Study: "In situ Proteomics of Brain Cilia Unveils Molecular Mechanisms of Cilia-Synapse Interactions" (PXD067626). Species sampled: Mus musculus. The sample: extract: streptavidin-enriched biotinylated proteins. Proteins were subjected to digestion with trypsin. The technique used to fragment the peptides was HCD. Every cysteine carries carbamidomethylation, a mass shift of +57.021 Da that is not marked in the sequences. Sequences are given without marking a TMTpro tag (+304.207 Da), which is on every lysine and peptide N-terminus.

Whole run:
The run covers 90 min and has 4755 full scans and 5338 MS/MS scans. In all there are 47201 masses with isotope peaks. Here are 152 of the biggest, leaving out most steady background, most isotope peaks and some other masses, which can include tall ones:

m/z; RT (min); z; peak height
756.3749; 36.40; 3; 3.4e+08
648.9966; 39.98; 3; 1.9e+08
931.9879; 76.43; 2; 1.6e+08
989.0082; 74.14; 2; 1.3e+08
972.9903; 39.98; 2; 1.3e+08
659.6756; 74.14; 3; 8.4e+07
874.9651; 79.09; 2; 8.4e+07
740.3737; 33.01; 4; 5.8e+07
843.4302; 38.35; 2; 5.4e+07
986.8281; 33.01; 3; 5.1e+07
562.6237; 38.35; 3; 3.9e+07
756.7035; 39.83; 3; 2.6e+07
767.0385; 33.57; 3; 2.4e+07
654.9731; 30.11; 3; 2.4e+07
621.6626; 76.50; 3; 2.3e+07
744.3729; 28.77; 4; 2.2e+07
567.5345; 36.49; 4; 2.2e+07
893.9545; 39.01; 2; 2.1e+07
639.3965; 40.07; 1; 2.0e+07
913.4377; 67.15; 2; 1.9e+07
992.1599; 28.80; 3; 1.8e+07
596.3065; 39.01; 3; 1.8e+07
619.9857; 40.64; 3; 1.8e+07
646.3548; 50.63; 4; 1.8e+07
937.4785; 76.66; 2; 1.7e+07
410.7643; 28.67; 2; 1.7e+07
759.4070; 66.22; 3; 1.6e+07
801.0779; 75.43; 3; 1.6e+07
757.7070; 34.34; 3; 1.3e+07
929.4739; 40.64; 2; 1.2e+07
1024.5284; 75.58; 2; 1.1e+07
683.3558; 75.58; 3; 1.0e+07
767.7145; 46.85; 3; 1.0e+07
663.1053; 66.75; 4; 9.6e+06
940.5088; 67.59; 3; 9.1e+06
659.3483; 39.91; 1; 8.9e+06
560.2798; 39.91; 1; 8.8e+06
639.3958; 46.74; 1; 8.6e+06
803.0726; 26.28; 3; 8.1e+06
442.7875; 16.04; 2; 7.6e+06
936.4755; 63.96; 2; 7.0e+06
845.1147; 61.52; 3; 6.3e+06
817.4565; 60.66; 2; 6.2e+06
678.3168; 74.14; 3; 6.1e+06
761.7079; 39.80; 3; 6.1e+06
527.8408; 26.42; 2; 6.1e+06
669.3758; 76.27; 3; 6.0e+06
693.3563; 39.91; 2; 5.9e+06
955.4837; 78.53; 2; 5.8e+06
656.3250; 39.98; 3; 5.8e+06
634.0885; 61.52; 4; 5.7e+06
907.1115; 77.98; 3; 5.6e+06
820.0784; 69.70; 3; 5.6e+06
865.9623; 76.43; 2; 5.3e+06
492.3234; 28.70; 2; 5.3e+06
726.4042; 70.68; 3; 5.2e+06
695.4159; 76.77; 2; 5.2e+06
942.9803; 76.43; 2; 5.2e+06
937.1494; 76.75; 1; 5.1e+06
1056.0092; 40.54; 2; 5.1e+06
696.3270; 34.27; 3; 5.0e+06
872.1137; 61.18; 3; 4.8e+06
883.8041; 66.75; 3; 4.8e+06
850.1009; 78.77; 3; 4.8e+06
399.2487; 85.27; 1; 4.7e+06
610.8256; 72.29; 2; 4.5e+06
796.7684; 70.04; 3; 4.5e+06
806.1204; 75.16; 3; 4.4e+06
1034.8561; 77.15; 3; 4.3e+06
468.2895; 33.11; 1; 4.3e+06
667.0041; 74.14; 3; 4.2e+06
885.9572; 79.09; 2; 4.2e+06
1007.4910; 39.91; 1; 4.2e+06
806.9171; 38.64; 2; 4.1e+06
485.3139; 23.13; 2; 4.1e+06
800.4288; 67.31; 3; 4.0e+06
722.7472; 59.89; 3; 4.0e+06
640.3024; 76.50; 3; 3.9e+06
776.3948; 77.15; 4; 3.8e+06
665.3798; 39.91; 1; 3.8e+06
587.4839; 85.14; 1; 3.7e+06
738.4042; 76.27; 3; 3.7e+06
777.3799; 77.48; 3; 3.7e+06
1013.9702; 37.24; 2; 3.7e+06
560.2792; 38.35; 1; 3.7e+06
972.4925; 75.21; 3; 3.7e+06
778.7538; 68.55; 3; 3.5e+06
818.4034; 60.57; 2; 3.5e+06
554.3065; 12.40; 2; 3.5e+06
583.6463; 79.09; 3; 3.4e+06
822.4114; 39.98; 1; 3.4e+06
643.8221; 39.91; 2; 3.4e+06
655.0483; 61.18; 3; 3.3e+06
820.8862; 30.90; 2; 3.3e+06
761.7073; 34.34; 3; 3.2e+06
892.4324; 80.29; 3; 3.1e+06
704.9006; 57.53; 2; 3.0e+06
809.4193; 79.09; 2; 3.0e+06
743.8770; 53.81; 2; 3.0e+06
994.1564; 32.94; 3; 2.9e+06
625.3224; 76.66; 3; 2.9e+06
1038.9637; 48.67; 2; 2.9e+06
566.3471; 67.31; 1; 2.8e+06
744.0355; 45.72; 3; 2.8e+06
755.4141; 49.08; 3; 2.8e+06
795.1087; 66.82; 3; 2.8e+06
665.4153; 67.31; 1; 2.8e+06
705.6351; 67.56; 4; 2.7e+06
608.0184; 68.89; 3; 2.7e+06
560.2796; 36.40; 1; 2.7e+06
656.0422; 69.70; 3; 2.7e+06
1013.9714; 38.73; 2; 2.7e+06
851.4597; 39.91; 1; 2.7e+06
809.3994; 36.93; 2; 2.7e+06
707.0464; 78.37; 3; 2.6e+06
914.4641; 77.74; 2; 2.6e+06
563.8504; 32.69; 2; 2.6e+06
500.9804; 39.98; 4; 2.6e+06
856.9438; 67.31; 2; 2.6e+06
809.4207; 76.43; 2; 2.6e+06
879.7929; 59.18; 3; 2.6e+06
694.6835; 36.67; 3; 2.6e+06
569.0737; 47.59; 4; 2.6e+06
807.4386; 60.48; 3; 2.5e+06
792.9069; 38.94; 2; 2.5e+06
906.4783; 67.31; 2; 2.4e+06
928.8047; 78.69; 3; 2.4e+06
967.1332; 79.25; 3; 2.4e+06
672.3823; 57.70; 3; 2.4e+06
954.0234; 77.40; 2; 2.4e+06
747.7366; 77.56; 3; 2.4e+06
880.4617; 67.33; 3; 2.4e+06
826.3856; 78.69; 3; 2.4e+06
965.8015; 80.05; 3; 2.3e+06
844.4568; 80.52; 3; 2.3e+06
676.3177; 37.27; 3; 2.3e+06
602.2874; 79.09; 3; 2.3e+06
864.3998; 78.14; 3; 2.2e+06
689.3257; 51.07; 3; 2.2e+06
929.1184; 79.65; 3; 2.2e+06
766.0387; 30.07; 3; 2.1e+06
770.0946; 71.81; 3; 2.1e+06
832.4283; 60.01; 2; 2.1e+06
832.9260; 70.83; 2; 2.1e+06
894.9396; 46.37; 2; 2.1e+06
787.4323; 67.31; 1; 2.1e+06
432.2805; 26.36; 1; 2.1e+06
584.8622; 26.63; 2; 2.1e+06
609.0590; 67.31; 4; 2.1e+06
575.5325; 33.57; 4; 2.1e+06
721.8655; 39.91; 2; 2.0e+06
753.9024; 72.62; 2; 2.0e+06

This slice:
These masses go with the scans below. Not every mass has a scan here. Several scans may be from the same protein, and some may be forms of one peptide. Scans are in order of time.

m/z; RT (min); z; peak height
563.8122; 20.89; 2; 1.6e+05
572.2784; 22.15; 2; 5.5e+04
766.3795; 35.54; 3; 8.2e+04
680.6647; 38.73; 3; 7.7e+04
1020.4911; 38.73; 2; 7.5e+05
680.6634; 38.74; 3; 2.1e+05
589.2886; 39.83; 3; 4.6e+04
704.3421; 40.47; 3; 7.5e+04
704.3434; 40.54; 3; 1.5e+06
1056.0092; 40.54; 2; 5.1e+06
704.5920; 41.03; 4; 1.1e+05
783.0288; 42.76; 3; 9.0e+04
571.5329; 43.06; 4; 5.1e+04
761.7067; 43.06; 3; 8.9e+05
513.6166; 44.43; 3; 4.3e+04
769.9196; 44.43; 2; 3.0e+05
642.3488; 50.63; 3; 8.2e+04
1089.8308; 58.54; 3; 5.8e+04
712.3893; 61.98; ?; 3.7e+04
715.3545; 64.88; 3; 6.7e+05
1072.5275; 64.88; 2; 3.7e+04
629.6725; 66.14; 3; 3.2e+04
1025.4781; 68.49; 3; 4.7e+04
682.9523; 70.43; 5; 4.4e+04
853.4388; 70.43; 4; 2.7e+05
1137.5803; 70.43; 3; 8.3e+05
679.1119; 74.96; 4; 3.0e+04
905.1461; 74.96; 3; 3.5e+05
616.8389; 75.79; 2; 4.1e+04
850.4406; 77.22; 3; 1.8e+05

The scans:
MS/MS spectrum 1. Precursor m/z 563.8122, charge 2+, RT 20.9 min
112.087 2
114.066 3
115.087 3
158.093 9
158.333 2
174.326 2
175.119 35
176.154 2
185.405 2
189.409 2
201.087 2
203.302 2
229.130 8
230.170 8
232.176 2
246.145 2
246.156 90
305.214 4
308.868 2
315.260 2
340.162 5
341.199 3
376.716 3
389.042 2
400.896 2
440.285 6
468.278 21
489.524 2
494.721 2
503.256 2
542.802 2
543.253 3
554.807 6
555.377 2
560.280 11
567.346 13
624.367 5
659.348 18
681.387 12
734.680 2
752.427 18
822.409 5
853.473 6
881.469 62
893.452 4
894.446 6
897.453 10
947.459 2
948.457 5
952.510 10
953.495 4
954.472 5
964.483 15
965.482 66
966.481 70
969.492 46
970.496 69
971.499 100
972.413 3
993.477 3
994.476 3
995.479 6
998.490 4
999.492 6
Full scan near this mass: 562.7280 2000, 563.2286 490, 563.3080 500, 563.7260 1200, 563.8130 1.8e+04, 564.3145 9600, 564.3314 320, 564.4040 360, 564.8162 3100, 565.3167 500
Interpreted peaks:
m/z 175.12: y(1) +R
m/z 246.16: y(2) +A
m/z 503.26: y(5) +GAE
m/z 560.28: y(6) +G
m/z 659.35: y(7) +V
m/z 468.28: b(1) +Y
m/z 567.35: b(2) +V
m/z 624.37: b(3) +G
m/z 681.39: b(4) +G
m/z 752.43: b(5) +A
m/z 881.47: b(6) +E
m/z 952.51: b(7) +A
m/z 158.09: y(1)-NH3
m/z 229.13: y(2)-NH3
m/z 543.25: y(6)-NH3
m/z 440.29: a(1)
m/z 853.47: a(6)
m/z 554.81: parent-H2O++
m/z 112.09: R-NH3 immonium
m/z 305.21: tag ion
Likeliest peptide: YVGGAEAR [99%]
From: Streptavidin (P22629, Streptomyces avidinii), a common contaminant

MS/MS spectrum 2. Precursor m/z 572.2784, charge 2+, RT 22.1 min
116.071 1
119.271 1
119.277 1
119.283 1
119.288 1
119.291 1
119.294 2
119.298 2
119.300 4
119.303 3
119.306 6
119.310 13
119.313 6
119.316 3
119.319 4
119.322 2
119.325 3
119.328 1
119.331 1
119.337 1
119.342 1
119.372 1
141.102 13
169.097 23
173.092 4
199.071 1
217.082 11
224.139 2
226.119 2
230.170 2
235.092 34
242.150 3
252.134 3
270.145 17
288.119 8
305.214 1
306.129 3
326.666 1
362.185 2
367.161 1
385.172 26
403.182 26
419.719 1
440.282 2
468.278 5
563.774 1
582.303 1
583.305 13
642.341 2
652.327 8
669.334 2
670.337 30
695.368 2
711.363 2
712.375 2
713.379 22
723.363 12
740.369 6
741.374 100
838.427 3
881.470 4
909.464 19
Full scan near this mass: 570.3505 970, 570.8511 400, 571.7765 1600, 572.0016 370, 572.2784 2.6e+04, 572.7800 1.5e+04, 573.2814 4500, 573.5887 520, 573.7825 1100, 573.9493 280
Interpreted peaks:
m/z 235.09: y(2) +TD
m/z 306.13: y(3) +A
m/z 403.18: y(4) +P
m/z 468.28: b(1) +Y
m/z 583.31: b(2) +D
m/z 670.34: b(3) +S
m/z 741.37: b(4) +A
m/z 838.43: b(5) +P
m/z 909.46: b(6) +A
m/z 217.08: y(2)-H2O
m/z 288.12: y(3)-H2O
m/z 385.17: y(4)-H2O
m/z 652.33: b(3)-H2O
m/z 723.36: b(4)-H2O
m/z 440.28: a(1)
m/z 642.34: a(3)
m/z 713.38: a(4)
m/z 881.47: a(6)
m/z 141.10: AP-CO internal
m/z 169.10: AP internal
m/z 173.09: AT internal
m/z 252.13: PAT-H2O internal
m/z 270.15: PAT internal
m/z 305.21: tag ion
Likeliest peptide: YDSAPATD [99%]
From: Streptavidin (P22629, Streptomyces avidinii), a common contaminant

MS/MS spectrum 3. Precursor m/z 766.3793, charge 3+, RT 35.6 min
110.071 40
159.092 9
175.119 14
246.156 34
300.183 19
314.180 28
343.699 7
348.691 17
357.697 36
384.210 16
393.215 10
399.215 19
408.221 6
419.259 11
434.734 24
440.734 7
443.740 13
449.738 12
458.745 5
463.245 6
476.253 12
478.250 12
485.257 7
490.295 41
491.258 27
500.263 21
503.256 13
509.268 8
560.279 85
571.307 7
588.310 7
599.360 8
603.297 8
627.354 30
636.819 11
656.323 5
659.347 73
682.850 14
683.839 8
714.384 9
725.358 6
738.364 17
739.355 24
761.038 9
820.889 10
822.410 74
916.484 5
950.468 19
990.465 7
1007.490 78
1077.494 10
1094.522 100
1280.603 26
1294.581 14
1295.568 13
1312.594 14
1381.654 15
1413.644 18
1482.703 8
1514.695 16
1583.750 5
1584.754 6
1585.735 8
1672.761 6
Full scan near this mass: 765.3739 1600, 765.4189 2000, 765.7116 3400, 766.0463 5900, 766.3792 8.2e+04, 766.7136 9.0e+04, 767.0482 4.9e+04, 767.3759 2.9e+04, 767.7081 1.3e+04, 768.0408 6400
Against scan 1, this peptide measures about 1170.51 Da heavier. Recurring here: that scan's y(1), y(2), y(5), y(6) and y(7).
Interpreted peaks:
m/z 175.12: y(1) +R
m/z 246.16: y(2) +A
m/z 503.26: y(5) +GAE
m/z 560.28: y(6) +G
m/z 659.35: y(7) +V
m/z 822.41: y(8) +Y
m/z 950.47: y(9) +Q
m/z 1007.49: y(10) +G
m/z 1094.52: y(11) +S
m/z 1280.60: y(12) +W
m/z 1381.65: y(13) +T
m/z 1482.70: y(14) +T
m/z 1583.75: y(15) +T
m/z 419.26: b(1) +N
m/z 490.30: b(2) +A
m/z 627.35: b(3) +H
m/z 314.18: b(3)++
m/z 714.38: b(4) +S
m/z 357.70: b(4)++
m/z 408.22: b(5)++ +T
m/z 916.48: b(6) +T
m/z 458.75: b(6)++
m/z 509.27: b(7)++ +T
m/z 738.36: b(11)++
m/z 990.47: y(10)-NH3
m/z 1077.49: y(11)-NH3
m/z 348.69: b(4)-H2O++
m/z 399.22: b(5)-H2O++
m/z 449.74: b(6)-H2O++
m/z 500.26: b(7)-H2O++
m/z 636.82: b(9)-H2O++
m/z 599.36: a(3)
m/z 110.07: H immonium
m/z 159.09: W immonium
m/z 1584.75: y(15) isotope
Likeliest peptide: NAHSTTTWSGQYVGGAEAR [75%]

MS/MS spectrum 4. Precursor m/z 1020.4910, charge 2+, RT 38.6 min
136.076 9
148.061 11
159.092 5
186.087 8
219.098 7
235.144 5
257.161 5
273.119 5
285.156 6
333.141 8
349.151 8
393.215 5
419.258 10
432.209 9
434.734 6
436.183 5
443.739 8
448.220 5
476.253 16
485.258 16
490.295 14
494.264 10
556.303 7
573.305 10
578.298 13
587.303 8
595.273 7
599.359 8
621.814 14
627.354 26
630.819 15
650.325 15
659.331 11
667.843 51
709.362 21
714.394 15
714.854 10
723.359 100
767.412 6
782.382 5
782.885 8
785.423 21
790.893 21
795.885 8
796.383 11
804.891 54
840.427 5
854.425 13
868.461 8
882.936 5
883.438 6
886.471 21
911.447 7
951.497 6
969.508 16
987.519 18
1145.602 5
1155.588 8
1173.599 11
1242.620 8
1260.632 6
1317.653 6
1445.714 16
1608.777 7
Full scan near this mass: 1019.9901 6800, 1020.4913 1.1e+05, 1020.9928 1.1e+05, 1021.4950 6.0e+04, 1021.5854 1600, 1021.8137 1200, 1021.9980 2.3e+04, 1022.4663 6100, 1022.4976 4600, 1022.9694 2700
Interpreted peaks:
m/z 148.06: y(1) +E
m/z 219.10: y(2) +A
m/z 333.14: y(4) +GG
m/z 432.21: y(5) +V
m/z 595.27: y(6) +Y
m/z 419.26: b(1) +N
m/z 490.30: b(2) +A
m/z 627.35: b(3) +H
m/z 785.42: b(5) +SA
m/z 886.47: b(6) +T
m/z 987.52: b(7) +T
m/z 1173.60: b(8) +W
m/z 587.30: b(8)++
m/z 1260.63: b(9) +S
m/z 630.82: b(9)++
m/z 1317.65: b(10) +G
m/z 659.33: b(10)++
m/z 1445.71: b(11) +Q
m/z 723.36: b(11)++
m/z 1608.78: b(12) +Y
m/z 804.89: b(12)++
m/z 854.43: b(13)++ +V
m/z 882.94: b(14)++ +G
m/z 911.45: b(15)++ +G
m/z 767.41: b(5)-H2O
m/z 868.46: b(6)-H2O
m/z 969.51: b(7)-H2O
m/z 1155.59: b(8)-H2O
m/z 578.30: b(8)-H2O++
m/z 1242.62: b(9)-H2O
m/z 621.81: b(9)-H2O++
m/z 650.33: b(10)-H2O++
m/z 795.89: b(12)-H2O++
m/z 796.38: b(12)-NH3++
m/z 599.36: a(3)
m/z 1145.60: a(8)
m/z 186.09: GQ internal
m/z 273.12: SGQ internal
m/z 285.16: VGGA internal
m/z 349.15: GQY internal
m/z 436.18: SGQY internal
m/z 448.22: GQYV internal
m/z 136.08: Y immonium
m/z 159.09: W immonium
m/z 883.44: b(14)++ isotope
Likeliest peptide: NAHSATTWSGQYVGGAE [99%]
From: Streptavidin (P22629, Streptomyces avidinii), a common contaminant

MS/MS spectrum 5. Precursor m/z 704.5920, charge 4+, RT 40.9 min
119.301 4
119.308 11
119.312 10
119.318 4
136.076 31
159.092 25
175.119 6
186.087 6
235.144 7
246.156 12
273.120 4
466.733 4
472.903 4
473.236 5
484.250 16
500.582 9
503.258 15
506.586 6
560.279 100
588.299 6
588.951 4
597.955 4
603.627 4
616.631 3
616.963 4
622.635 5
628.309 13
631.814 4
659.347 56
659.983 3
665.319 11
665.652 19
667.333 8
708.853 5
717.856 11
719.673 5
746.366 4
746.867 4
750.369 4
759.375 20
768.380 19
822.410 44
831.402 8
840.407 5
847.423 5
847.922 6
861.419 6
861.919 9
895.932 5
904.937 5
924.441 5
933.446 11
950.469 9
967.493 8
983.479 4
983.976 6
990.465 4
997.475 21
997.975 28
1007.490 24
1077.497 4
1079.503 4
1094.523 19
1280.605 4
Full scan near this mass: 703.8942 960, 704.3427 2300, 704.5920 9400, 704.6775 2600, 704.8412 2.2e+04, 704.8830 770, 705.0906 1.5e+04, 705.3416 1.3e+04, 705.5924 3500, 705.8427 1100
Against scan 1, the neutral mass is about 1688.73 Da heavier. The peaks in common include scan 1's y(1), y(2), y(5), y(6) and y(7).
Interpreted peaks:
m/z 175.12: y(1) +R
m/z 246.16: y(2) +A
m/z 503.26: y(5) +GAE
m/z 560.28: y(6) +G
m/z 659.35: y(7) +V
m/z 822.41: y(8) +Y
m/z 950.47: y(9) +Q
m/z 1007.49: y(10) +G
m/z 1094.52: y(11) +S
m/z 1280.61: y(12) +W
m/z 616.96: y(18)+++
m/z 967.49: b(5)
m/z 484.25: b(5)++
m/z 588.30: b(7)++ +AH
m/z 631.81: b(8)++ +S
m/z 667.33: b(9)++ +A
m/z 717.86: b(10)++ +T
m/z 768.38: b(11)++ +T
m/z 861.42: b(12)++ +W
m/z 904.94: b(13)++ +S
m/z 603.63: b(13)+++
m/z 933.45: b(14)++ +G
m/z 622.64: b(14)+++
m/z 997.48: b(15)++ +Q
m/z 665.32: b(15)+++
m/z 719.67: b(16)+++ +Y
m/z 466.73: y(9)-H2O++
m/z 990.47: y(10)-NH3
m/z 1077.50: y(11)-NH3
m/z 708.85: b(10)-H2O++
m/z 759.38: b(11)-H2O++
m/z 895.93: b(13)-H2O++
m/z 924.44: b(14)-H2O++
m/z 186.09: GQ internal
m/z 273.12: SGQ internal
m/z 136.08: Y immonium
m/z 159.09: W immonium
m/z 665.65: b(15)+++ isotope
m/z 861.92: b(12)++ isotope
m/z 997.98: b(15)++ isotope
Likeliest peptide: NNYRN(deam)AHSATTWSGQYVGGAEAR [60%]; or N(deam)NYRNAHSATTWSGQYVGGAEAR [25%]; or NN(deam)YRNAHSATTWSGQYVGGAEAR [10%]
From: Streptavidin (P22629, Streptomyces avidinii), a common contaminant

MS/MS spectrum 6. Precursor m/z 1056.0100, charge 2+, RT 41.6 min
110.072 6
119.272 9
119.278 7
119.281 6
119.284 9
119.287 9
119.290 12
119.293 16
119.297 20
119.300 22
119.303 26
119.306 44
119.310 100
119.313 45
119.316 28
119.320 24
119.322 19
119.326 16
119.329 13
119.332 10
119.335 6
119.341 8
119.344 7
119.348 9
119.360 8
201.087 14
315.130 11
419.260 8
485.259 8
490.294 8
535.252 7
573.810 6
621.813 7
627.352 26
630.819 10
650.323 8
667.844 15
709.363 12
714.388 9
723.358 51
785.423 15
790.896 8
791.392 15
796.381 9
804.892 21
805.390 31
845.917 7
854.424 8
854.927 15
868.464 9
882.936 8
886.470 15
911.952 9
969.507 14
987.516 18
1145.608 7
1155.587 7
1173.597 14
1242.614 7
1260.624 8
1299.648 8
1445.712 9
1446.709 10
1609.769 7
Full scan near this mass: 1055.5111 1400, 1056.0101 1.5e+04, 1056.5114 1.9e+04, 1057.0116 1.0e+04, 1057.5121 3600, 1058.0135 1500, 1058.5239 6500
Compared with scan 4, this peptide measures about 71.04 Da heavier. The peaks in common include that scan's b(8), b(9), b(9)++, b(11), b(11)++, b(12)++, b(13)++ and b(14)++.
Interpreted peaks:
m/z 419.26: b(1) +N
m/z 490.29: b(2) +A
m/z 627.35: b(3) +H
m/z 714.39: b(4) +S
m/z 785.42: b(5) +A
m/z 886.47: b(6) +T
m/z 987.52: b(7) +T
m/z 1173.60: b(8) +W
m/z 1260.62: b(9) +S
m/z 630.82: b(9)++
m/z 1445.71: b(11) +GQ
m/z 723.36: b(11)++
m/z 804.89: b(12)++ +Y
m/z 854.42: b(13)++ +V
m/z 882.94: b(14)++ +G
m/z 201.09: y(2)-H2O
m/z 868.46: b(6)-H2O
m/z 969.51: b(7)-H2O
m/z 1155.59: b(8)-H2O
m/z 1242.61: b(9)-H2O
m/z 621.81: b(9)-H2O++
m/z 1299.65: b(10)-H2O
m/z 650.32: b(10)-H2O++
m/z 796.38: b(12)-NH3++
m/z 845.92: b(13)-NH3++
m/z 1145.61: a(8)
m/z 315.13: GGAE internal
m/z 110.07: H immonium
m/z 805.39: b(12)++ isotope
m/z 854.93: b(13)++ isotope
m/z 1446.71: b(11) isotope
Likeliest peptide: NAHSATTWSGQYVGGAEA [99%]
From: Streptavidin (P22629, Streptomyces avidinii), a common contaminant

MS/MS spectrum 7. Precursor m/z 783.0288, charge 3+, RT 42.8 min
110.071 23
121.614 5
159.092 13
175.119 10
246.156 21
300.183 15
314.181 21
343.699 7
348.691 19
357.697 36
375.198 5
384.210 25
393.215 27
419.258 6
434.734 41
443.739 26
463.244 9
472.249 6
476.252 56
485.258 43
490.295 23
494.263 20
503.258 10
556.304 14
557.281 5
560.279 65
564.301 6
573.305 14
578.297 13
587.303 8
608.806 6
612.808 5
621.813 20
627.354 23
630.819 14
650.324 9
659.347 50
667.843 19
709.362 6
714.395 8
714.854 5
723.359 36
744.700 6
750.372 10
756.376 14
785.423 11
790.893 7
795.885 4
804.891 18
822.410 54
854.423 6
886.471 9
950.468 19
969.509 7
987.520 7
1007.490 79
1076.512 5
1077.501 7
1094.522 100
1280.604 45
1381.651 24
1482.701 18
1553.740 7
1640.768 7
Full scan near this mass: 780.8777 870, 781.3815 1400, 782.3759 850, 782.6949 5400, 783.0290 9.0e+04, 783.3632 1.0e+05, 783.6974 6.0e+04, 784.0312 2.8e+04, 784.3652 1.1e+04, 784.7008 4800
Relative to scan 6, the neutral mass is about 236.06 Da heavier. Recurring here: that scan's b(1), b(2) and b(3).
Interpreted peaks:
m/z 175.12: y(1) +R
m/z 246.16: y(2) +A
m/z 375.20: y(3) +E
m/z 503.26: y(5) +GA
m/z 560.28: y(6) +G
m/z 659.35: y(7) +V
m/z 822.41: y(8) +Y
m/z 950.47: y(9) +Q
m/z 1007.49: y(10) +G
m/z 1094.52: y(11) +S
m/z 1280.60: y(12) +W
m/z 1381.65: y(13) +T
m/z 1482.70: y(14) +T
m/z 1553.74: y(15) +A
m/z 419.26: b(1) +N
m/z 490.30: b(2) +A
m/z 627.35: b(3) +H
m/z 314.18: b(3)++
m/z 1076.51: y(11)-H2O
m/z 1077.50: y(11)-NH3
m/z 348.69: b(4)-H3PO4++
m/z 384.21: b(5)-H3PO4++
m/z 434.73: b(6)-H3PO4++
m/z 969.51: b(7)-H3PO4
m/z 485.26: b(7)-H3PO4++
m/z 578.30: b(8)-H3PO4++
m/z 621.81: b(9)-H3PO4++
m/z 650.32: b(10)-H3PO4++
m/z 795.89: b(12)-H3PO4++
m/z 750.37: parent-H3PO4+++
m/z 110.07: H immonium
m/z 159.09: W immonium
Likeliest peptide: NAHS(ph)ATTWSGQYVGGAEAR [50%]; or NAHSAT(ph)TWSGQYVGGAEAR [30%]; or NAHSATT(ph)WSGQYVGGAEAR [20%]
From: Streptavidin (P22629, Streptomyces avidinii), a common contaminant

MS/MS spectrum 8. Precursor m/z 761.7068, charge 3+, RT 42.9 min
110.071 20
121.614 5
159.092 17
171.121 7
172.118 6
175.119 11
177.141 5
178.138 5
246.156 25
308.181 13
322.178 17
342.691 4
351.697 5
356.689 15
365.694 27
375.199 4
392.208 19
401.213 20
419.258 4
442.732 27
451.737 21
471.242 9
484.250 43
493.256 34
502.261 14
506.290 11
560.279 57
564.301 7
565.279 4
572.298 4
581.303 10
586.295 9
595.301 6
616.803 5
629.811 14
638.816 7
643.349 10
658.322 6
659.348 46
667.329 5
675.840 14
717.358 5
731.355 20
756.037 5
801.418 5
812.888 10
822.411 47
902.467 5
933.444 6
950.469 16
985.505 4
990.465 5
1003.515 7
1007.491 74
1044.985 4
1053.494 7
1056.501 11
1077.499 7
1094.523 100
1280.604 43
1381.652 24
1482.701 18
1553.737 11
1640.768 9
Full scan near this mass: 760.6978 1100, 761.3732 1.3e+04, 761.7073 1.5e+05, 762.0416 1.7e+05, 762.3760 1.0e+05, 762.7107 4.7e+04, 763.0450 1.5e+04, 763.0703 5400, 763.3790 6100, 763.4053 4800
Interpreted peaks:
m/z 175.12: y(1) +R
m/z 246.16: y(2) +A
m/z 375.20: y(3) +E
m/z 560.28: y(6) +GGA
m/z 659.35: y(7) +V
m/z 822.41: y(8) +Y
m/z 950.47: y(9) +Q
m/z 1007.49: y(10) +G
m/z 1094.52: y(11) +S
m/z 1280.60: y(12) +W
m/z 1381.65: y(13) +T
m/z 1482.70: y(14) +T
m/z 1553.74: y(15) +A
m/z 1640.77: y(16) +S
m/z 419.26: b(1) +N
m/z 643.35: b(3) +AH(ox)
m/z 322.18: b(3)++
m/z 365.69: b(4)++ +S
m/z 801.42: b(5) +A
m/z 401.21: b(5)++
m/z 902.47: b(6) +T
m/z 451.74: b(6)++
m/z 1003.52: b(7) +T
m/z 502.26: b(7)++
m/z 595.30: b(8)++ +W
m/z 638.82: b(9)++ +S
m/z 667.33: b(10)++ +G
m/z 731.36: b(11)++ +Q
m/z 812.89: b(12)++ +Y
m/z 933.44: y(9)-NH3
m/z 990.47: y(10)-NH3
m/z 1077.50: y(11)-NH3
m/z 356.69: b(4)-H2O++
m/z 392.21: b(5)-H2O++
m/z 442.73: b(6)-H2O++
m/z 985.51: b(7)-H2O
m/z 493.26: b(7)-H2O++
m/z 586.30: b(8)-H2O++
m/z 629.81: b(9)-H2O++
m/z 658.32: b(10)-H2O++
m/z 756.04: parent-NH3+++
m/z 110.07: H immonium
m/z 159.09: W immonium
Likeliest peptide: NAH(ox)SATTWSGQYVGGAEAR [35%]
From: Streptavidin (P22629, Streptomyces avidinii), a common contaminant, if the peptide is right

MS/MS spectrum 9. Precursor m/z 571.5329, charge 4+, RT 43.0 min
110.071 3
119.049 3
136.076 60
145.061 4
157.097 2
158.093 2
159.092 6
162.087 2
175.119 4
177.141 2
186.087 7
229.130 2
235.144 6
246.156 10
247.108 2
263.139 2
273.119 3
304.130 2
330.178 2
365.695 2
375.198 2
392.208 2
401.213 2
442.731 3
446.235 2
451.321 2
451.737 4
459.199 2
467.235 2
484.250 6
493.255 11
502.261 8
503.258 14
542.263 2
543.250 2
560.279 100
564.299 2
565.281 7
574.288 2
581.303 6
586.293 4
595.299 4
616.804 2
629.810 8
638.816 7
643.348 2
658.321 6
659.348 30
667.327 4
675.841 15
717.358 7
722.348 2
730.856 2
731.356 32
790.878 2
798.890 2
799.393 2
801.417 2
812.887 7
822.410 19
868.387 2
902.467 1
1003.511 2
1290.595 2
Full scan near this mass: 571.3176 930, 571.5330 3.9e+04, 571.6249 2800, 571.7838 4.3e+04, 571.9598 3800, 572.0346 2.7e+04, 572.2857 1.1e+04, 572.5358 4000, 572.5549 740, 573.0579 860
Compared with scan 1, the neutral mass is about 1156.49 Da heavier. Shared peaks include scan 1's y(1), y(2), y(5), y(6) and y(7).
Interpreted peaks:
m/z 175.12: y(1) +R
m/z 246.16: y(2) +A
m/z 375.20: y(3) +E
m/z 446.24: y(4) +A
m/z 503.26: y(5) +G
m/z 560.28: y(6) +G
m/z 659.35: y(7) +V
m/z 330.18: y(7)++
m/z 822.41: y(8) +Y
m/z 643.35: b(3) +NAH(ox)
m/z 365.70: b(4)++ +S
m/z 801.42: b(5) +A
m/z 401.21: b(5)++
m/z 902.47: b(6) +T
m/z 451.74: b(6)++
m/z 1003.51: b(7) +T
m/z 502.26: b(7)++
m/z 595.30: b(8)++ +W
m/z 638.82: b(9)++ +S
m/z 667.33: b(10)++ +G
m/z 731.36: b(11)++ +Q
m/z 812.89: b(12)++ +Y
m/z 158.09: y(1)-NH3
m/z 229.13: y(2)-NH3
m/z 542.26: y(6)-H2O
m/z 543.25: y(6)-NH3
m/z 392.21: b(5)-H2O++
m/z 442.73: b(6)-H2O++
m/z 493.26: b(7)-H2O++
m/z 586.29: b(8)-H2O++
m/z 629.81: b(9)-H2O++
m/z 658.32: b(10)-H2O++
m/z 722.35: b(11)-H2O++
m/z 145.06: SG internal
m/z 157.10: VG internal
m/z 186.09: GQ internal
m/z 235.14: YV-CO internal
m/z 263.14: YV internal
m/z 273.12: SGQ internal
m/z 459.20: WSGQ internal
m/z 110.07: H immonium
m/z 136.08: Y immonium
m/z 159.09: W immonium
Likeliest peptide: NAH(ox)SATTWSGQYVGGAEAR [70%]
From: Streptavidin (P22629, Streptomyces avidinii), a common contaminant, if the peptide is right

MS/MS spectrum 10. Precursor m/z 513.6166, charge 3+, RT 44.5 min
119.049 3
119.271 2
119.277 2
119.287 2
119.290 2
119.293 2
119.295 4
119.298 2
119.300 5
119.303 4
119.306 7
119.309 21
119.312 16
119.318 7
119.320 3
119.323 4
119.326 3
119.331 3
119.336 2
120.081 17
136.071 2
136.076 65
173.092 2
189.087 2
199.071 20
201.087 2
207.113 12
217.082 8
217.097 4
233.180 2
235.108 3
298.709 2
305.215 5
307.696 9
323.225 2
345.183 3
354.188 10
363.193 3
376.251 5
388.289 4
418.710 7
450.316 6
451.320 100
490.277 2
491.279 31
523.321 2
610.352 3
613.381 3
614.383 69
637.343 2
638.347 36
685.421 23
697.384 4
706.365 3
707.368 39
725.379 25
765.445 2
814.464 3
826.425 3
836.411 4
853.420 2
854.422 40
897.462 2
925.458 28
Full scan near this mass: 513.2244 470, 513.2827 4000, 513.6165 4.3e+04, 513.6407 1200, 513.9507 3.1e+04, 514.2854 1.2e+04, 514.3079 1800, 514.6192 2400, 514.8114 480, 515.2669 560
Interpreted peaks:
m/z 451.32: y(1) +K
m/z 614.38: y(2) +Y
m/z 307.70: y(2)++
m/z 685.42: y(3) +A
m/z 814.46: y(4) +E
m/z 376.25: b(1) +A
m/z 491.28: b(2) +D
m/z 638.35: b(3) +F
m/z 725.38: b(4) +S
m/z 854.42: b(5) +E
m/z 925.46: b(6) +A
m/z 707.37: b(4)-H2O
m/z 836.41: b(5)-H2O
m/z 610.35: a(3)
m/z 697.38: a(4)
m/z 826.43: a(5)
m/z 897.46: a(6)
m/z 173.09: EA-CO internal
m/z 189.09: SE-CO internal
m/z 199.07: SE-H2O internal
m/z 201.09: EA internal
m/z 207.11: FS-CO internal
m/z 217.08: SE internal
m/z 217.10: FS-H2O internal
m/z 235.11: FS internal
m/z 120.08: F immonium
m/z 136.08: Y immonium
m/z 305.22: tag ion
Likeliest peptide: ADFSEAYK [99%]
From: 2',3'-cyclic-nucleotide 3'-phosphodiesterase (Cnp, P16330)

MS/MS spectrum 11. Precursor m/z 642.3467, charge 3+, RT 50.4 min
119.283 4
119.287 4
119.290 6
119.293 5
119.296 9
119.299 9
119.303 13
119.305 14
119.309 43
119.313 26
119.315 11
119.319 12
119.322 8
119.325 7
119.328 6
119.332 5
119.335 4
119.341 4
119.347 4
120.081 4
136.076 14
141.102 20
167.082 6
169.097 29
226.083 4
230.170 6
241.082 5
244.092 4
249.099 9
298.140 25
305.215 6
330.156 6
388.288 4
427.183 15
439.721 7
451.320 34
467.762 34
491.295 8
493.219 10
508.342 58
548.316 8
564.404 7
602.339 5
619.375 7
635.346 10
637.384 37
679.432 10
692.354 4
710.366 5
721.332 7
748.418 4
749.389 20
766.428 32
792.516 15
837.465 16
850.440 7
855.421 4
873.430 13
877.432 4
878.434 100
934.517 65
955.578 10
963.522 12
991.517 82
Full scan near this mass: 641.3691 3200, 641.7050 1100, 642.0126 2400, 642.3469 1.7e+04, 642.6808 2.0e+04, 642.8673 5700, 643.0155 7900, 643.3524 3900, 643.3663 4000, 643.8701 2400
Interpreted peaks:
m/z 451.32: y(1) +K
m/z 508.34: y(2) +G
m/z 637.38: y(3) +E
m/z 766.43: y(4) +E
m/z 837.47: y(5) +A
m/z 934.52: y(6) +P
m/z 467.76: y(6)++
m/z 491.30: b(1) +W
m/z 548.32: b(2) +G
m/z 635.35: b(3) +S
m/z 749.39: b(4) +N
m/z 878.43: b(5) +E
m/z 991.52: b(6) +L
m/z 619.38: y(3)-H2O
m/z 748.42: y(4)-H2O
m/z 850.44: a(5)
m/z 963.52: a(6)
m/z 141.10: PA-CO internal
m/z 169.10: PA internal
m/z 226.08: NE-H2O internal
m/z 244.09: NE internal
m/z 298.14: PAE internal
m/z 427.18: PAEE internal
m/z 305.22: tag ion
Likeliest peptide: WGSNELPAEEGK [99%]
From: Sarcoplasmic/endoplasmic reticulum calcium ATPase 2 (Atp2a2, O55143)

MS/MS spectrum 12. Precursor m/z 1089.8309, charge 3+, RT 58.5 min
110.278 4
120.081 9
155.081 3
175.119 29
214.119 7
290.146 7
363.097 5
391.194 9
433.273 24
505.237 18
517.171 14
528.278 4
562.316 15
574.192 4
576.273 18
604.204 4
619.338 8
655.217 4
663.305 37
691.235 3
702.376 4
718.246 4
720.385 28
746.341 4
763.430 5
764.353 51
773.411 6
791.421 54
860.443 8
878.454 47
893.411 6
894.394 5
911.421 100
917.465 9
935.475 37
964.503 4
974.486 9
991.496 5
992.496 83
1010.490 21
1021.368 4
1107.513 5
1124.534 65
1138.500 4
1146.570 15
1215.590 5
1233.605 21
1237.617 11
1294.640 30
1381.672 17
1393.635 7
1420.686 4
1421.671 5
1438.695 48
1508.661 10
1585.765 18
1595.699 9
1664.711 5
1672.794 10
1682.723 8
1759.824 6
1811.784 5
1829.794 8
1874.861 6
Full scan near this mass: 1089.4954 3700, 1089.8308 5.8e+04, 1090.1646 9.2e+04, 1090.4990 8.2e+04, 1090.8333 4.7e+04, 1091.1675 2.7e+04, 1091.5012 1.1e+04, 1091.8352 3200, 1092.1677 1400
Interpreted peaks:
m/z 175.12: y(1) +R
m/z 290.15: y(2) +D
m/z 391.19: y(3) +T
m/z 505.24: y(4) +N
m/z 576.27: y(5) +A
m/z 663.31: y(6) +S
m/z 764.35: y(7) +T
m/z 911.42: y(8) +F
m/z 1010.49: y(9) +V
m/z 1124.53: y(10) +N
m/z 1237.62: y(11) +I
m/z 1294.64: y(12) +G
m/z 1381.67: y(13) +S
m/z 1438.70: y(14) +G
m/z 1585.77: y(15) +F
m/z 1672.79: y(16) +S
m/z 1759.82: y(17) +S
m/z 1874.86: y(18) +D
m/z 1138.50: y(22)++
m/z 433.27: b(1) +Q
m/z 562.32: b(2) +E
m/z 619.34: b(3) +G
m/z 720.39: b(4) +T
m/z 791.42: b(5) +A
m/z 878.45: b(6) +S
m/z 935.48: b(7) +G
m/z 992.50: b(8) +G
m/z 1146.57: b(10) +PG
m/z 1233.61: b(11) +S
m/z 1393.64: b(12) +C
m/z 1508.66: b(13) +D
m/z 1595.70: b(14) +S
m/z 1682.72: b(15) +S
m/z 1829.79: b(16) +F
m/z 746.34: y(7)-H2O
m/z 893.41: y(8)-H2O
m/z 894.39: y(8)-NH3
m/z 1107.51: y(10)-NH3
m/z 1420.69: y(14)-H2O
m/z 1421.67: y(14)-NH3
m/z 702.38: b(4)-H2O
m/z 773.41: b(5)-H2O
m/z 860.44: b(6)-H2O
m/z 917.47: b(7)-H2O
m/z 974.49: b(8)-H2O
m/z 1215.59: b(11)-H2O
m/z 1664.71: b(15)-H2O
m/z 1811.78: b(16)-H2O
m/z 763.43: a(5)
m/z 964.50: a(8)
m/z 155.08: GP internal
m/z 214.12: NV internal
m/z 363.10: SCD internal
m/z 517.17: PGSCD internal
m/z 604.20: PGSCDS internal
m/z 120.08: F immonium
Likeliest peptide: QEGTASGGPGSCDSSFGSGINVFTSANTDR [99%]
From: Protein VAC14 homolog (Vac14, Q80WQ2)

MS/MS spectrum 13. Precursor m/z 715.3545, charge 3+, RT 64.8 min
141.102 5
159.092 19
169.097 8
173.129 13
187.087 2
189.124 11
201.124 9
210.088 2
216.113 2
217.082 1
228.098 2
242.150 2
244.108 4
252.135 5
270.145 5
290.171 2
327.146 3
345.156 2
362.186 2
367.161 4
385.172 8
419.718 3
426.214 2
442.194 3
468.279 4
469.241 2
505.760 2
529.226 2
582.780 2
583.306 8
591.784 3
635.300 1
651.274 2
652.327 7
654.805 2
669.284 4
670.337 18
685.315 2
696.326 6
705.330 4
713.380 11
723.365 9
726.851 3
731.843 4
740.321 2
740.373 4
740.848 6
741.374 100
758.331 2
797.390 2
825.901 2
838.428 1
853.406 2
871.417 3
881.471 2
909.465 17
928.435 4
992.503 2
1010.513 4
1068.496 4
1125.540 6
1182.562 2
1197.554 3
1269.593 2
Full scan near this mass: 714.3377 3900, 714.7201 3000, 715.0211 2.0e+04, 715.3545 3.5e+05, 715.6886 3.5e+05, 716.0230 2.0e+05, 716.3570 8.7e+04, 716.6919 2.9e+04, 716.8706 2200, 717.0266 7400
Against scan 2, this peptide measures about 1000.50 Da heavier. The peaks in common include that scan's b(1), b(2), b(3), b(4), b(5) and b(6).
Interpreted peaks:
m/z 189.12: y(2) +VA
m/z 290.17: y(3) +T
m/z 468.28: b(1) +Y
m/z 583.31: b(2) +D
m/z 670.34: b(3) +S
m/z 741.37: b(4) +A
m/z 838.43: b(5) +P
m/z 909.47: b(6) +A
m/z 1010.51: b(7) +T
m/z 1125.54: b(8) +D
m/z 1182.56: b(9) +G
m/z 1269.59: b(10) +S
m/z 652.33: b(3)-H2O
m/z 723.37: b(4)-H2O
m/z 992.50: b(7)-H2O
m/z 713.38: a(4)
m/z 881.47: a(6)
m/z 141.10: AP-CO internal
m/z 169.10: AP internal
m/z 173.13: TV-CO internal
m/z 201.12: TV internal
m/z 216.11: GW-CO internal
m/z 217.08: TD internal
m/z 242.15: ALG internal
m/z 244.11: GW internal
m/z 252.14: PAT-H2O internal
m/z 270.15: PAT internal
m/z 327.15: GWT-H2O internal
m/z 345.16: GWT internal
m/z 385.17: PATD internal
m/z 442.19: PATDG internal
m/z 529.23: PATDGS internal
m/z 159.09: W immonium
Likeliest peptide: YDSAPATDGSGTALGWTVA [99%]
From: Streptavidin (P22629, Streptomyces avidinii), a common contaminant

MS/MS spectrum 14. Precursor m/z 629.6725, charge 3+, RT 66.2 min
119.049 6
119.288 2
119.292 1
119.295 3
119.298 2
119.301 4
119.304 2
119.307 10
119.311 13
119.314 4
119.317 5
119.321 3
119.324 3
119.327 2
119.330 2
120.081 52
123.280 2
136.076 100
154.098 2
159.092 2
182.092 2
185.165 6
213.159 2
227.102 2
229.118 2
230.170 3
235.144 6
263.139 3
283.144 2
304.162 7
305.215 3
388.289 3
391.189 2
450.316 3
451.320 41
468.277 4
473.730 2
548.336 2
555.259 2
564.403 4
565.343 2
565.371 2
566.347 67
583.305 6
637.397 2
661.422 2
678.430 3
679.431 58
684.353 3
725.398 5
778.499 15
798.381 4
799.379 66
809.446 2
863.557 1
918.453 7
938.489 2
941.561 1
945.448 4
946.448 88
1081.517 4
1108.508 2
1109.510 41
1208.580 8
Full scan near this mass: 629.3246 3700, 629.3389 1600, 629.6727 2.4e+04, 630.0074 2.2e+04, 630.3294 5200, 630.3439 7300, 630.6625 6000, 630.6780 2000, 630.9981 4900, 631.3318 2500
Interpreted peaks:
m/z 451.32: y(1) +K
m/z 566.35: y(2) +D
m/z 679.43: y(3) +L
m/z 778.50: y(4) +V
m/z 941.56: y(5) +Y
m/z 468.28: b(1) +Y
m/z 583.31: b(2) +D
m/z 684.35: b(3) +T
m/z 799.38: b(4) +D
m/z 946.45: b(5) +F
m/z 1109.51: b(6) +Y
m/z 1208.58: b(7) +V
m/z 548.34: y(2)-H2O
m/z 661.42: y(3)-H2O
m/z 918.45: a(5)
m/z 1081.52: a(6)
m/z 185.17: VL-CO internal
m/z 213.16: VL internal
m/z 229.12: LD internal
m/z 235.14: YV-CO internal
m/z 263.14: YV internal
m/z 120.08: F immonium
m/z 136.08: Y immonium
m/z 305.22: tag ion
Likeliest peptide: YDTDFYVLDK [99%]
From: Aspartate--tRNA ligase, cytoplasmic (Dars1, Q922B2)

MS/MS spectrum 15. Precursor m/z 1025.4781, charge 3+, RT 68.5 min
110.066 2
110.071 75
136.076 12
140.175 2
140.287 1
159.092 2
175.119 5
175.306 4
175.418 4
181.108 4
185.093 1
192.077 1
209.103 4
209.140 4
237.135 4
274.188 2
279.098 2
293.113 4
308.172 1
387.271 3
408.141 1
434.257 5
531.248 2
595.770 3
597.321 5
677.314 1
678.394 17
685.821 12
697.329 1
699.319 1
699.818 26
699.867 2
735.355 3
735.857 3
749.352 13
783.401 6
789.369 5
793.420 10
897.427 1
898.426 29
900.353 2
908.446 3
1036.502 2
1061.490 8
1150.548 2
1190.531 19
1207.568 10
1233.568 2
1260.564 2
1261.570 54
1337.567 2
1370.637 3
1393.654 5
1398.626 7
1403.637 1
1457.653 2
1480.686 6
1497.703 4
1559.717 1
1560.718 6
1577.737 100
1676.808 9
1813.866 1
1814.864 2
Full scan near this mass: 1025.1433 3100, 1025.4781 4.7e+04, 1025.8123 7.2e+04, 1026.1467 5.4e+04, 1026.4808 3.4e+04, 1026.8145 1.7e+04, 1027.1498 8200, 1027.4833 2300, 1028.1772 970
Interpreted peaks:
m/z 175.12: y(1) +R
m/z 274.19: y(2) +V
m/z 387.27: y(3) +L
m/z 678.39: y(5) +YQ
m/z 793.42: y(6) +D
m/z 908.45: y(7) +D
m/z 1036.50: y(8) +Q
m/z 1150.55: y(9) +N
m/z 1207.57: y(10) +G
m/z 1393.65: y(11) +W
m/z 697.33: y(11)++
m/z 1480.69: y(12) +S
m/z 1577.74: y(13) +P
m/z 789.37: y(13)++
m/z 1676.81: y(14) +V
m/z 1813.87: y(15) +H
m/z 434.26: b(1) +E
m/z 597.32: b(2) +Y
m/z 783.40: b(3) +W
m/z 898.43: b(4) +D
m/z 1061.49: b(5) +Y
m/z 1190.53: b(6) +E
m/z 1261.57: b(7) +A
m/z 1398.63: b(8) +H
m/z 699.82: b(8)++
m/z 1497.70: b(9) +V
m/z 749.35: b(9)++
m/z 595.77: y(10)-NH3++
m/z 1559.72: y(13)-H2O
m/z 1560.72: y(13)-NH3
m/z 1233.57: a(7)
m/z 1370.64: a(8)
m/z 181.11: AH-CO internal
m/z 185.09: PS internal
m/z 209.10: AH internal
m/z 209.14: HV-CO internal
m/z 237.14: HV internal
m/z 279.10: DY internal
m/z 293.11: YE internal
m/z 308.17: AHV internal
m/z 408.14: DYE internal
m/z 110.07: H immonium
m/z 136.08: Y immonium
m/z 159.09: W immonium
m/z 1814.86: y(15) isotope
Likeliest peptide: EYWDYEAHVPSWGNQDDYQLVR [99%]
From: Casein kinase II subunit alpha' (Csnk2a2, O54833)

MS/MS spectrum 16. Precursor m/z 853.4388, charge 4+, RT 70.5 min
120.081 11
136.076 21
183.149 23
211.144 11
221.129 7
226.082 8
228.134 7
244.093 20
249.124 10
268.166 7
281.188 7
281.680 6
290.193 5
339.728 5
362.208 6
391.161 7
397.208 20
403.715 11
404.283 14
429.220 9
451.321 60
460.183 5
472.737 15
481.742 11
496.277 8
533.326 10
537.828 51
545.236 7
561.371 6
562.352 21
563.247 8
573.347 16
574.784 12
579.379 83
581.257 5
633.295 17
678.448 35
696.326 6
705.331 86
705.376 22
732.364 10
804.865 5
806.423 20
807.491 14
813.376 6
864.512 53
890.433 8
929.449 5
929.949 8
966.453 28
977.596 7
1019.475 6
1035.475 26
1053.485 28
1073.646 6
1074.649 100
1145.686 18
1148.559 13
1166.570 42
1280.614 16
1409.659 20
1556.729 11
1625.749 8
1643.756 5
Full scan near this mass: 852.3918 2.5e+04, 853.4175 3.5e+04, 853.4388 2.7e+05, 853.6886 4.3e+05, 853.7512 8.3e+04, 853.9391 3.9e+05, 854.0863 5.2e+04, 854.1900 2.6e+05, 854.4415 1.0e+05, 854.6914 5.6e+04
Interpreted peaks:
m/z 451.32: y(1) +K
m/z 579.38: y(2) +Q
m/z 290.19: y(2)++
m/z 678.45: y(3) +V
m/z 339.73: y(3)++
m/z 807.49: y(4) +E
m/z 864.51: y(5) +G
m/z 977.60: y(6) +I
m/z 1074.65: y(7) +P
m/z 537.83: y(7)++
m/z 1145.69: y(8) +A
m/z 573.35: y(8)++
m/z 404.28: b(1) +V
m/z 533.33: b(2) +E
m/z 705.38: b(4) +GD
m/z 806.42: b(5) +T
m/z 966.45: b(6) +C
m/z 1053.49: b(7) +S
m/z 1166.57: b(8) +L
m/z 1280.61: b(9) +N
m/z 1409.66: b(10) +E
m/z 1556.73: b(11) +F
m/z 1643.76: b(12) +S
m/z 561.37: y(2)-H2O
m/z 281.68: y(2)-NH3++
m/z 1035.48: b(7)-H2O
m/z 1148.56: b(8)-H2O
m/z 1625.75: b(12)-H2O
m/z 562.35: a(3)
m/z 183.15: PI-CO internal
m/z 211.14: PI internal
m/z 226.08: NE-H2O internal
m/z 228.13: LN internal
m/z 244.09: NE internal
m/z 268.17: PIG internal
m/z 391.16: NEF internal
m/z 397.21: PIGE internal
m/z 496.28: PIGEV internal
m/z 120.08: F immonium
m/z 136.08: Y immonium
Likeliest peptide: VEGDTCSLNEFSITGSTYAPIGEVQK [99%]
From: Sarcoplasmic/endoplasmic reticulum calcium ATPase 2 (Atp2a2, O55143)

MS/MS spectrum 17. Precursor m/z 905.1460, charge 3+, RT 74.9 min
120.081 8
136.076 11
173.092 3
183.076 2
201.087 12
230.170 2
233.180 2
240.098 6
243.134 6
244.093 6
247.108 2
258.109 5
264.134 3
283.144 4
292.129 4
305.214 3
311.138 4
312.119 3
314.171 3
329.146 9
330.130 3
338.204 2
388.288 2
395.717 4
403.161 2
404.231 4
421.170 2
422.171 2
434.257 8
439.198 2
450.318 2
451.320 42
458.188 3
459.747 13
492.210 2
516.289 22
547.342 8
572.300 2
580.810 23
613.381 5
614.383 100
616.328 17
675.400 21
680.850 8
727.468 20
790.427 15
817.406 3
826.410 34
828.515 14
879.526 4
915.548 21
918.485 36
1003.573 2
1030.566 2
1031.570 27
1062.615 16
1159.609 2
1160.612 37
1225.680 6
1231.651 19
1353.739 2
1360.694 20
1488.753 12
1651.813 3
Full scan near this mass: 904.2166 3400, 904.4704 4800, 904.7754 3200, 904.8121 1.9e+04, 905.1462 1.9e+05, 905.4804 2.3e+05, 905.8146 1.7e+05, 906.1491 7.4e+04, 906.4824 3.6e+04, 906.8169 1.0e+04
Interpreted peaks:
m/z 451.32: y(1) +K
m/z 614.38: y(2) +Y
m/z 727.47: y(3) +L
m/z 828.52: y(4) +T
m/z 915.55: y(5) +S
m/z 1062.62: y(6) +F
m/z 1225.68: y(7) +Y
m/z 1353.74: y(8) +Q
m/z 434.26: b(1) +E
m/z 547.34: b(2) +L
m/z 675.40: b(3) +Q
m/z 790.43: b(4) +D
m/z 918.49: b(5) +Q
m/z 1031.57: b(6) +L
m/z 1160.61: b(7) +E
m/z 1231.65: b(8) +A
m/z 1360.69: b(9) +E
m/z 1488.75: b(10) +Q
m/z 1651.81: b(11) +Y
m/z 1003.57: a(6)
m/z 173.09: EA-CO internal
m/z 183.08: EA-H2O internal
m/z 201.09: EA internal
m/z 240.10: EQ-H2O internal
m/z 243.13: LE internal
m/z 244.09: QD internal
m/z 258.11: EQ internal
m/z 264.13: QY-CO internal
m/z 283.14: YF-CO internal
m/z 292.13: QY internal
m/z 311.14: YF internal
m/z 312.12: EAE-H2O internal
m/z 314.17: LEA internal
m/z 329.15: AEQ internal
m/z 330.13: EAE internal
m/z 403.16: EQY-H2O internal
m/z 421.17: EQY internal
m/z 439.20: QYF internal
m/z 458.19: EAEQ internal
m/z 492.21: AEQY internal
m/z 120.08: F immonium
m/z 136.08: Y immonium
m/z 305.21: tag ion
Likeliest peptide: ELQDQLEAEQYFSTLYK [99%]
From: Rho-associated protein kinase 2 (Rock2, P70336) (or a close relative)

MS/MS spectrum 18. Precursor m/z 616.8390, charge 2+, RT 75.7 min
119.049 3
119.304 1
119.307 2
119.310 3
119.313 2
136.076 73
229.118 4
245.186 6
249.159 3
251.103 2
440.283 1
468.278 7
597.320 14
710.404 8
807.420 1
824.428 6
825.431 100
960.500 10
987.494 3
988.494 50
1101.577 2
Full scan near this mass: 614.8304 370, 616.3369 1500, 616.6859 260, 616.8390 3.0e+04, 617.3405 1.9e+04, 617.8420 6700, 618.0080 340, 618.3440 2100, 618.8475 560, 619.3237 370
Interpreted peaks:
m/z 245.19: y(2) +IL
m/z 468.28: b(1) +Y
m/z 597.32: b(2) +E
m/z 710.40: b(3) +L
m/z 825.43: b(4) +D
m/z 988.49: b(5) +Y
m/z 1101.58: b(6) +I
m/z 807.42: b(4)-H2O
m/z 440.28: a(1)
m/z 960.50: a(5)
m/z 229.12: LD internal
m/z 136.08: Y immonium
Likeliest peptide: YELDYIL [99%]
From: a variant or close relative of Splicing factor 3B subunit 1 (Sf3b1, Q99NB9)

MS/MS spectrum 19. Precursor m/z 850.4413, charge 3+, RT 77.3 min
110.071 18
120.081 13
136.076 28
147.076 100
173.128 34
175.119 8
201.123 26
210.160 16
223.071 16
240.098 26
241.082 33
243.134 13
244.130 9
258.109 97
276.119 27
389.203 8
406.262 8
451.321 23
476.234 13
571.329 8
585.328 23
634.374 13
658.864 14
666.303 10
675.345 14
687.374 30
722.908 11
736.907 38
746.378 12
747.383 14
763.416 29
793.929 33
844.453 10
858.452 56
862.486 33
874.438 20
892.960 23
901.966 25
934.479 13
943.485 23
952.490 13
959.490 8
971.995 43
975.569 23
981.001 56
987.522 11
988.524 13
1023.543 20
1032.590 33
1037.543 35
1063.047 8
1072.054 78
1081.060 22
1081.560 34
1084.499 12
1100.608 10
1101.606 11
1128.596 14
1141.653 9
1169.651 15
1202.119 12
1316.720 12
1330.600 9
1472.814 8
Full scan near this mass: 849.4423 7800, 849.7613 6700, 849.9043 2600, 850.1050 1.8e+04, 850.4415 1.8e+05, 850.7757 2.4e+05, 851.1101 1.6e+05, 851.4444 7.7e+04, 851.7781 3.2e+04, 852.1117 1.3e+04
Interpreted peaks:
m/z 147.08: y(1) +Q
m/z 276.12: y(2) +E
m/z 389.20: y(3) +L
m/z 476.23: y(4) +S
m/z 747.38: y(7) +TGL
m/z 406.26: b(1) +T
m/z 634.37: b(3) +VE
m/z 763.42: b(4) +E
m/z 862.49: b(5) +V
m/z 975.57: b(6) +L
m/z 1032.59: b(7) +G
m/z 1169.65: b(8) +H
m/z 585.33: b(8)++
m/z 1316.72: b(9) +F
m/z 658.86: b(9)++
m/z 687.37: b(10)++ +G
m/z 1472.81: b(11) +V
m/z 736.91: b(11)++
m/z 793.93: b(12)++ +N
m/z 858.45: b(13)++ +E
m/z 901.97: b(14)++ +S
m/z 952.49: b(15)++ +T
m/z 981.00: b(16)++ +G
m/z 1037.54: b(17)++ +L
m/z 1081.06: b(18)++ +S
m/z 1202.12: b(20)++ +LE
m/z 258.11: y(2)-H2O
m/z 892.96: b(14)-H2O++
m/z 943.49: b(15)-H2O++
m/z 972.00: b(16)-H2O++
m/z 1072.05: b(18)-H2O++
m/z 1128.60: b(19)-H2O++
m/z 1141.65: a(8)
m/z 173.13: LS-CO internal
m/z 201.12: LS internal
m/z 243.13: LE internal
m/z 110.07: H immonium
m/z 120.08: F immonium
m/z 1081.56: b(18)++ isotope
Likeliest peptide: TVEEVLGHFGVNESTGLSLEQ [99%]
From: Sarcoplasmic/endoplasmic reticulum calcium ATPase 2 (Atp2a2, O55143)

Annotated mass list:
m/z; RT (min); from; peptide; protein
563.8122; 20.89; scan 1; YVGGAEAR; Streptavidin (P22629) of Streptomyces avidinii, a contaminant
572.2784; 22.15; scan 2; YDSAPATD; Streptavidin (P22629) of Streptomyces avidinii, a contaminant
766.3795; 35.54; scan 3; NAHSTTTWSGQYVGGAEAR (uncertain); -
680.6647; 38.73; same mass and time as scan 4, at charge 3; NAHSATTWSGQYVGGAE; Streptavidin (P22629) of Streptomyces avidinii, a contaminant
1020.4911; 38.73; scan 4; NAHSATTWSGQYVGGAE; Streptavidin (P22629) of Streptomyces avidinii, a contaminant
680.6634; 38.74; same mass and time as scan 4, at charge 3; NAHSATTWSGQYVGGAE; Streptavidin (P22629) of Streptomyces avidinii, a contaminant
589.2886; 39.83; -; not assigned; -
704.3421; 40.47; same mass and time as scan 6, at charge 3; NAHSATTWSGQYVGGAEA; Streptavidin (P22629) of Streptomyces avidinii, a contaminant
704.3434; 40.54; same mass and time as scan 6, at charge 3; NAHSATTWSGQYVGGAEA; Streptavidin (P22629) of Streptomyces avidinii, a contaminant
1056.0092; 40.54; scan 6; NAHSATTWSGQYVGGAEA; Streptavidin (P22629) of Streptomyces avidinii, a contaminant
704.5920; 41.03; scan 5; NNYRN(deam)AHSATTWSGQYVGGAEAR (site uncertain); Streptavidin (P22629) of Streptomyces avidinii, a contaminant
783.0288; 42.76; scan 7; NAHS(ph)ATTWSGQYVGGAEAR (site uncertain); Streptavidin (P22629) of Streptomyces avidinii, a contaminant
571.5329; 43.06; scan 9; NAH(ox)SATTWSGQYVGGAEAR (uncertain); Streptavidin (P22629) of Streptomyces avidinii, a contaminant, if the peptide is right
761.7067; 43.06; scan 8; NAH(ox)SATTWSGQYVGGAEAR (only a guess); Streptavidin (P22629) of Streptomyces avidinii, a contaminant, if the peptide is right
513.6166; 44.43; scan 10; ADFSEAYK; Cnp
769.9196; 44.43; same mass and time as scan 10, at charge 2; ADFSEAYK; Cnp
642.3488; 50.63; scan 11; WGSNELPAEEGK; Atp2a2
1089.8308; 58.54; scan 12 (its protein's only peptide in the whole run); QEGTASGGPGSCDSSFGSGINVFTSANTDR; Vac14 (rests on one peptide)
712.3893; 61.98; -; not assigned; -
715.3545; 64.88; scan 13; YDSAPATDGSGTALGWTVA; Streptavidin (P22629) of Streptomyces avidinii, a contaminant
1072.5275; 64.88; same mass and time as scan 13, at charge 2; YDSAPATDGSGTALGWTVA; Streptavidin (P22629) of Streptomyces avidinii, a contaminant
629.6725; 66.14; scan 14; YDTDFYVLDK; Dars1
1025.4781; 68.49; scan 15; EYWDYEAHVPSWGNQDDYQLVR; Csnk2a2
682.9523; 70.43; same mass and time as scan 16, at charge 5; VEGDTCSLNEFSITGSTYAPIGEVQK; Atp2a2
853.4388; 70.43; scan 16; VEGDTCSLNEFSITGSTYAPIGEVQK; Atp2a2
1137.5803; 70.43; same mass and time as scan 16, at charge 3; VEGDTCSLNEFSITGSTYAPIGEVQK; Atp2a2
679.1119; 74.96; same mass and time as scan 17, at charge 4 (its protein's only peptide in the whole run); ELQDQLEAEQYFSTLYK; Rock2 (or a close relative) (rests on one peptide)
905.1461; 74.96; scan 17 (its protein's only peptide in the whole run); ELQDQLEAEQYFSTLYK; Rock2 (or a close relative) (rests on one peptide)
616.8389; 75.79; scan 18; YELDYIL; a variant or close relative of Sf3b1
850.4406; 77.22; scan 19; TVEEVLGHFGVNESTGLSLEQ; Atp2a2

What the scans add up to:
- Scans 1, 2, 4, 5, 6, 7 and 13: 7 peptides of Streptavidin (P22629, Streptomyces avidinii), a common contaminant. These scans cover residues 84-102 and 105-127 of its 183 residues. Scans 8 and 9 may belong here too.
- Scans 11, 16 and 19: 3 peptides of Sarcoplasmic/endoplasmic reticulum calcium ATPase 2 (Atp2a2, O55143). These scans cover residues 8-28, 36-47 and 372-397 of its 1044 residues.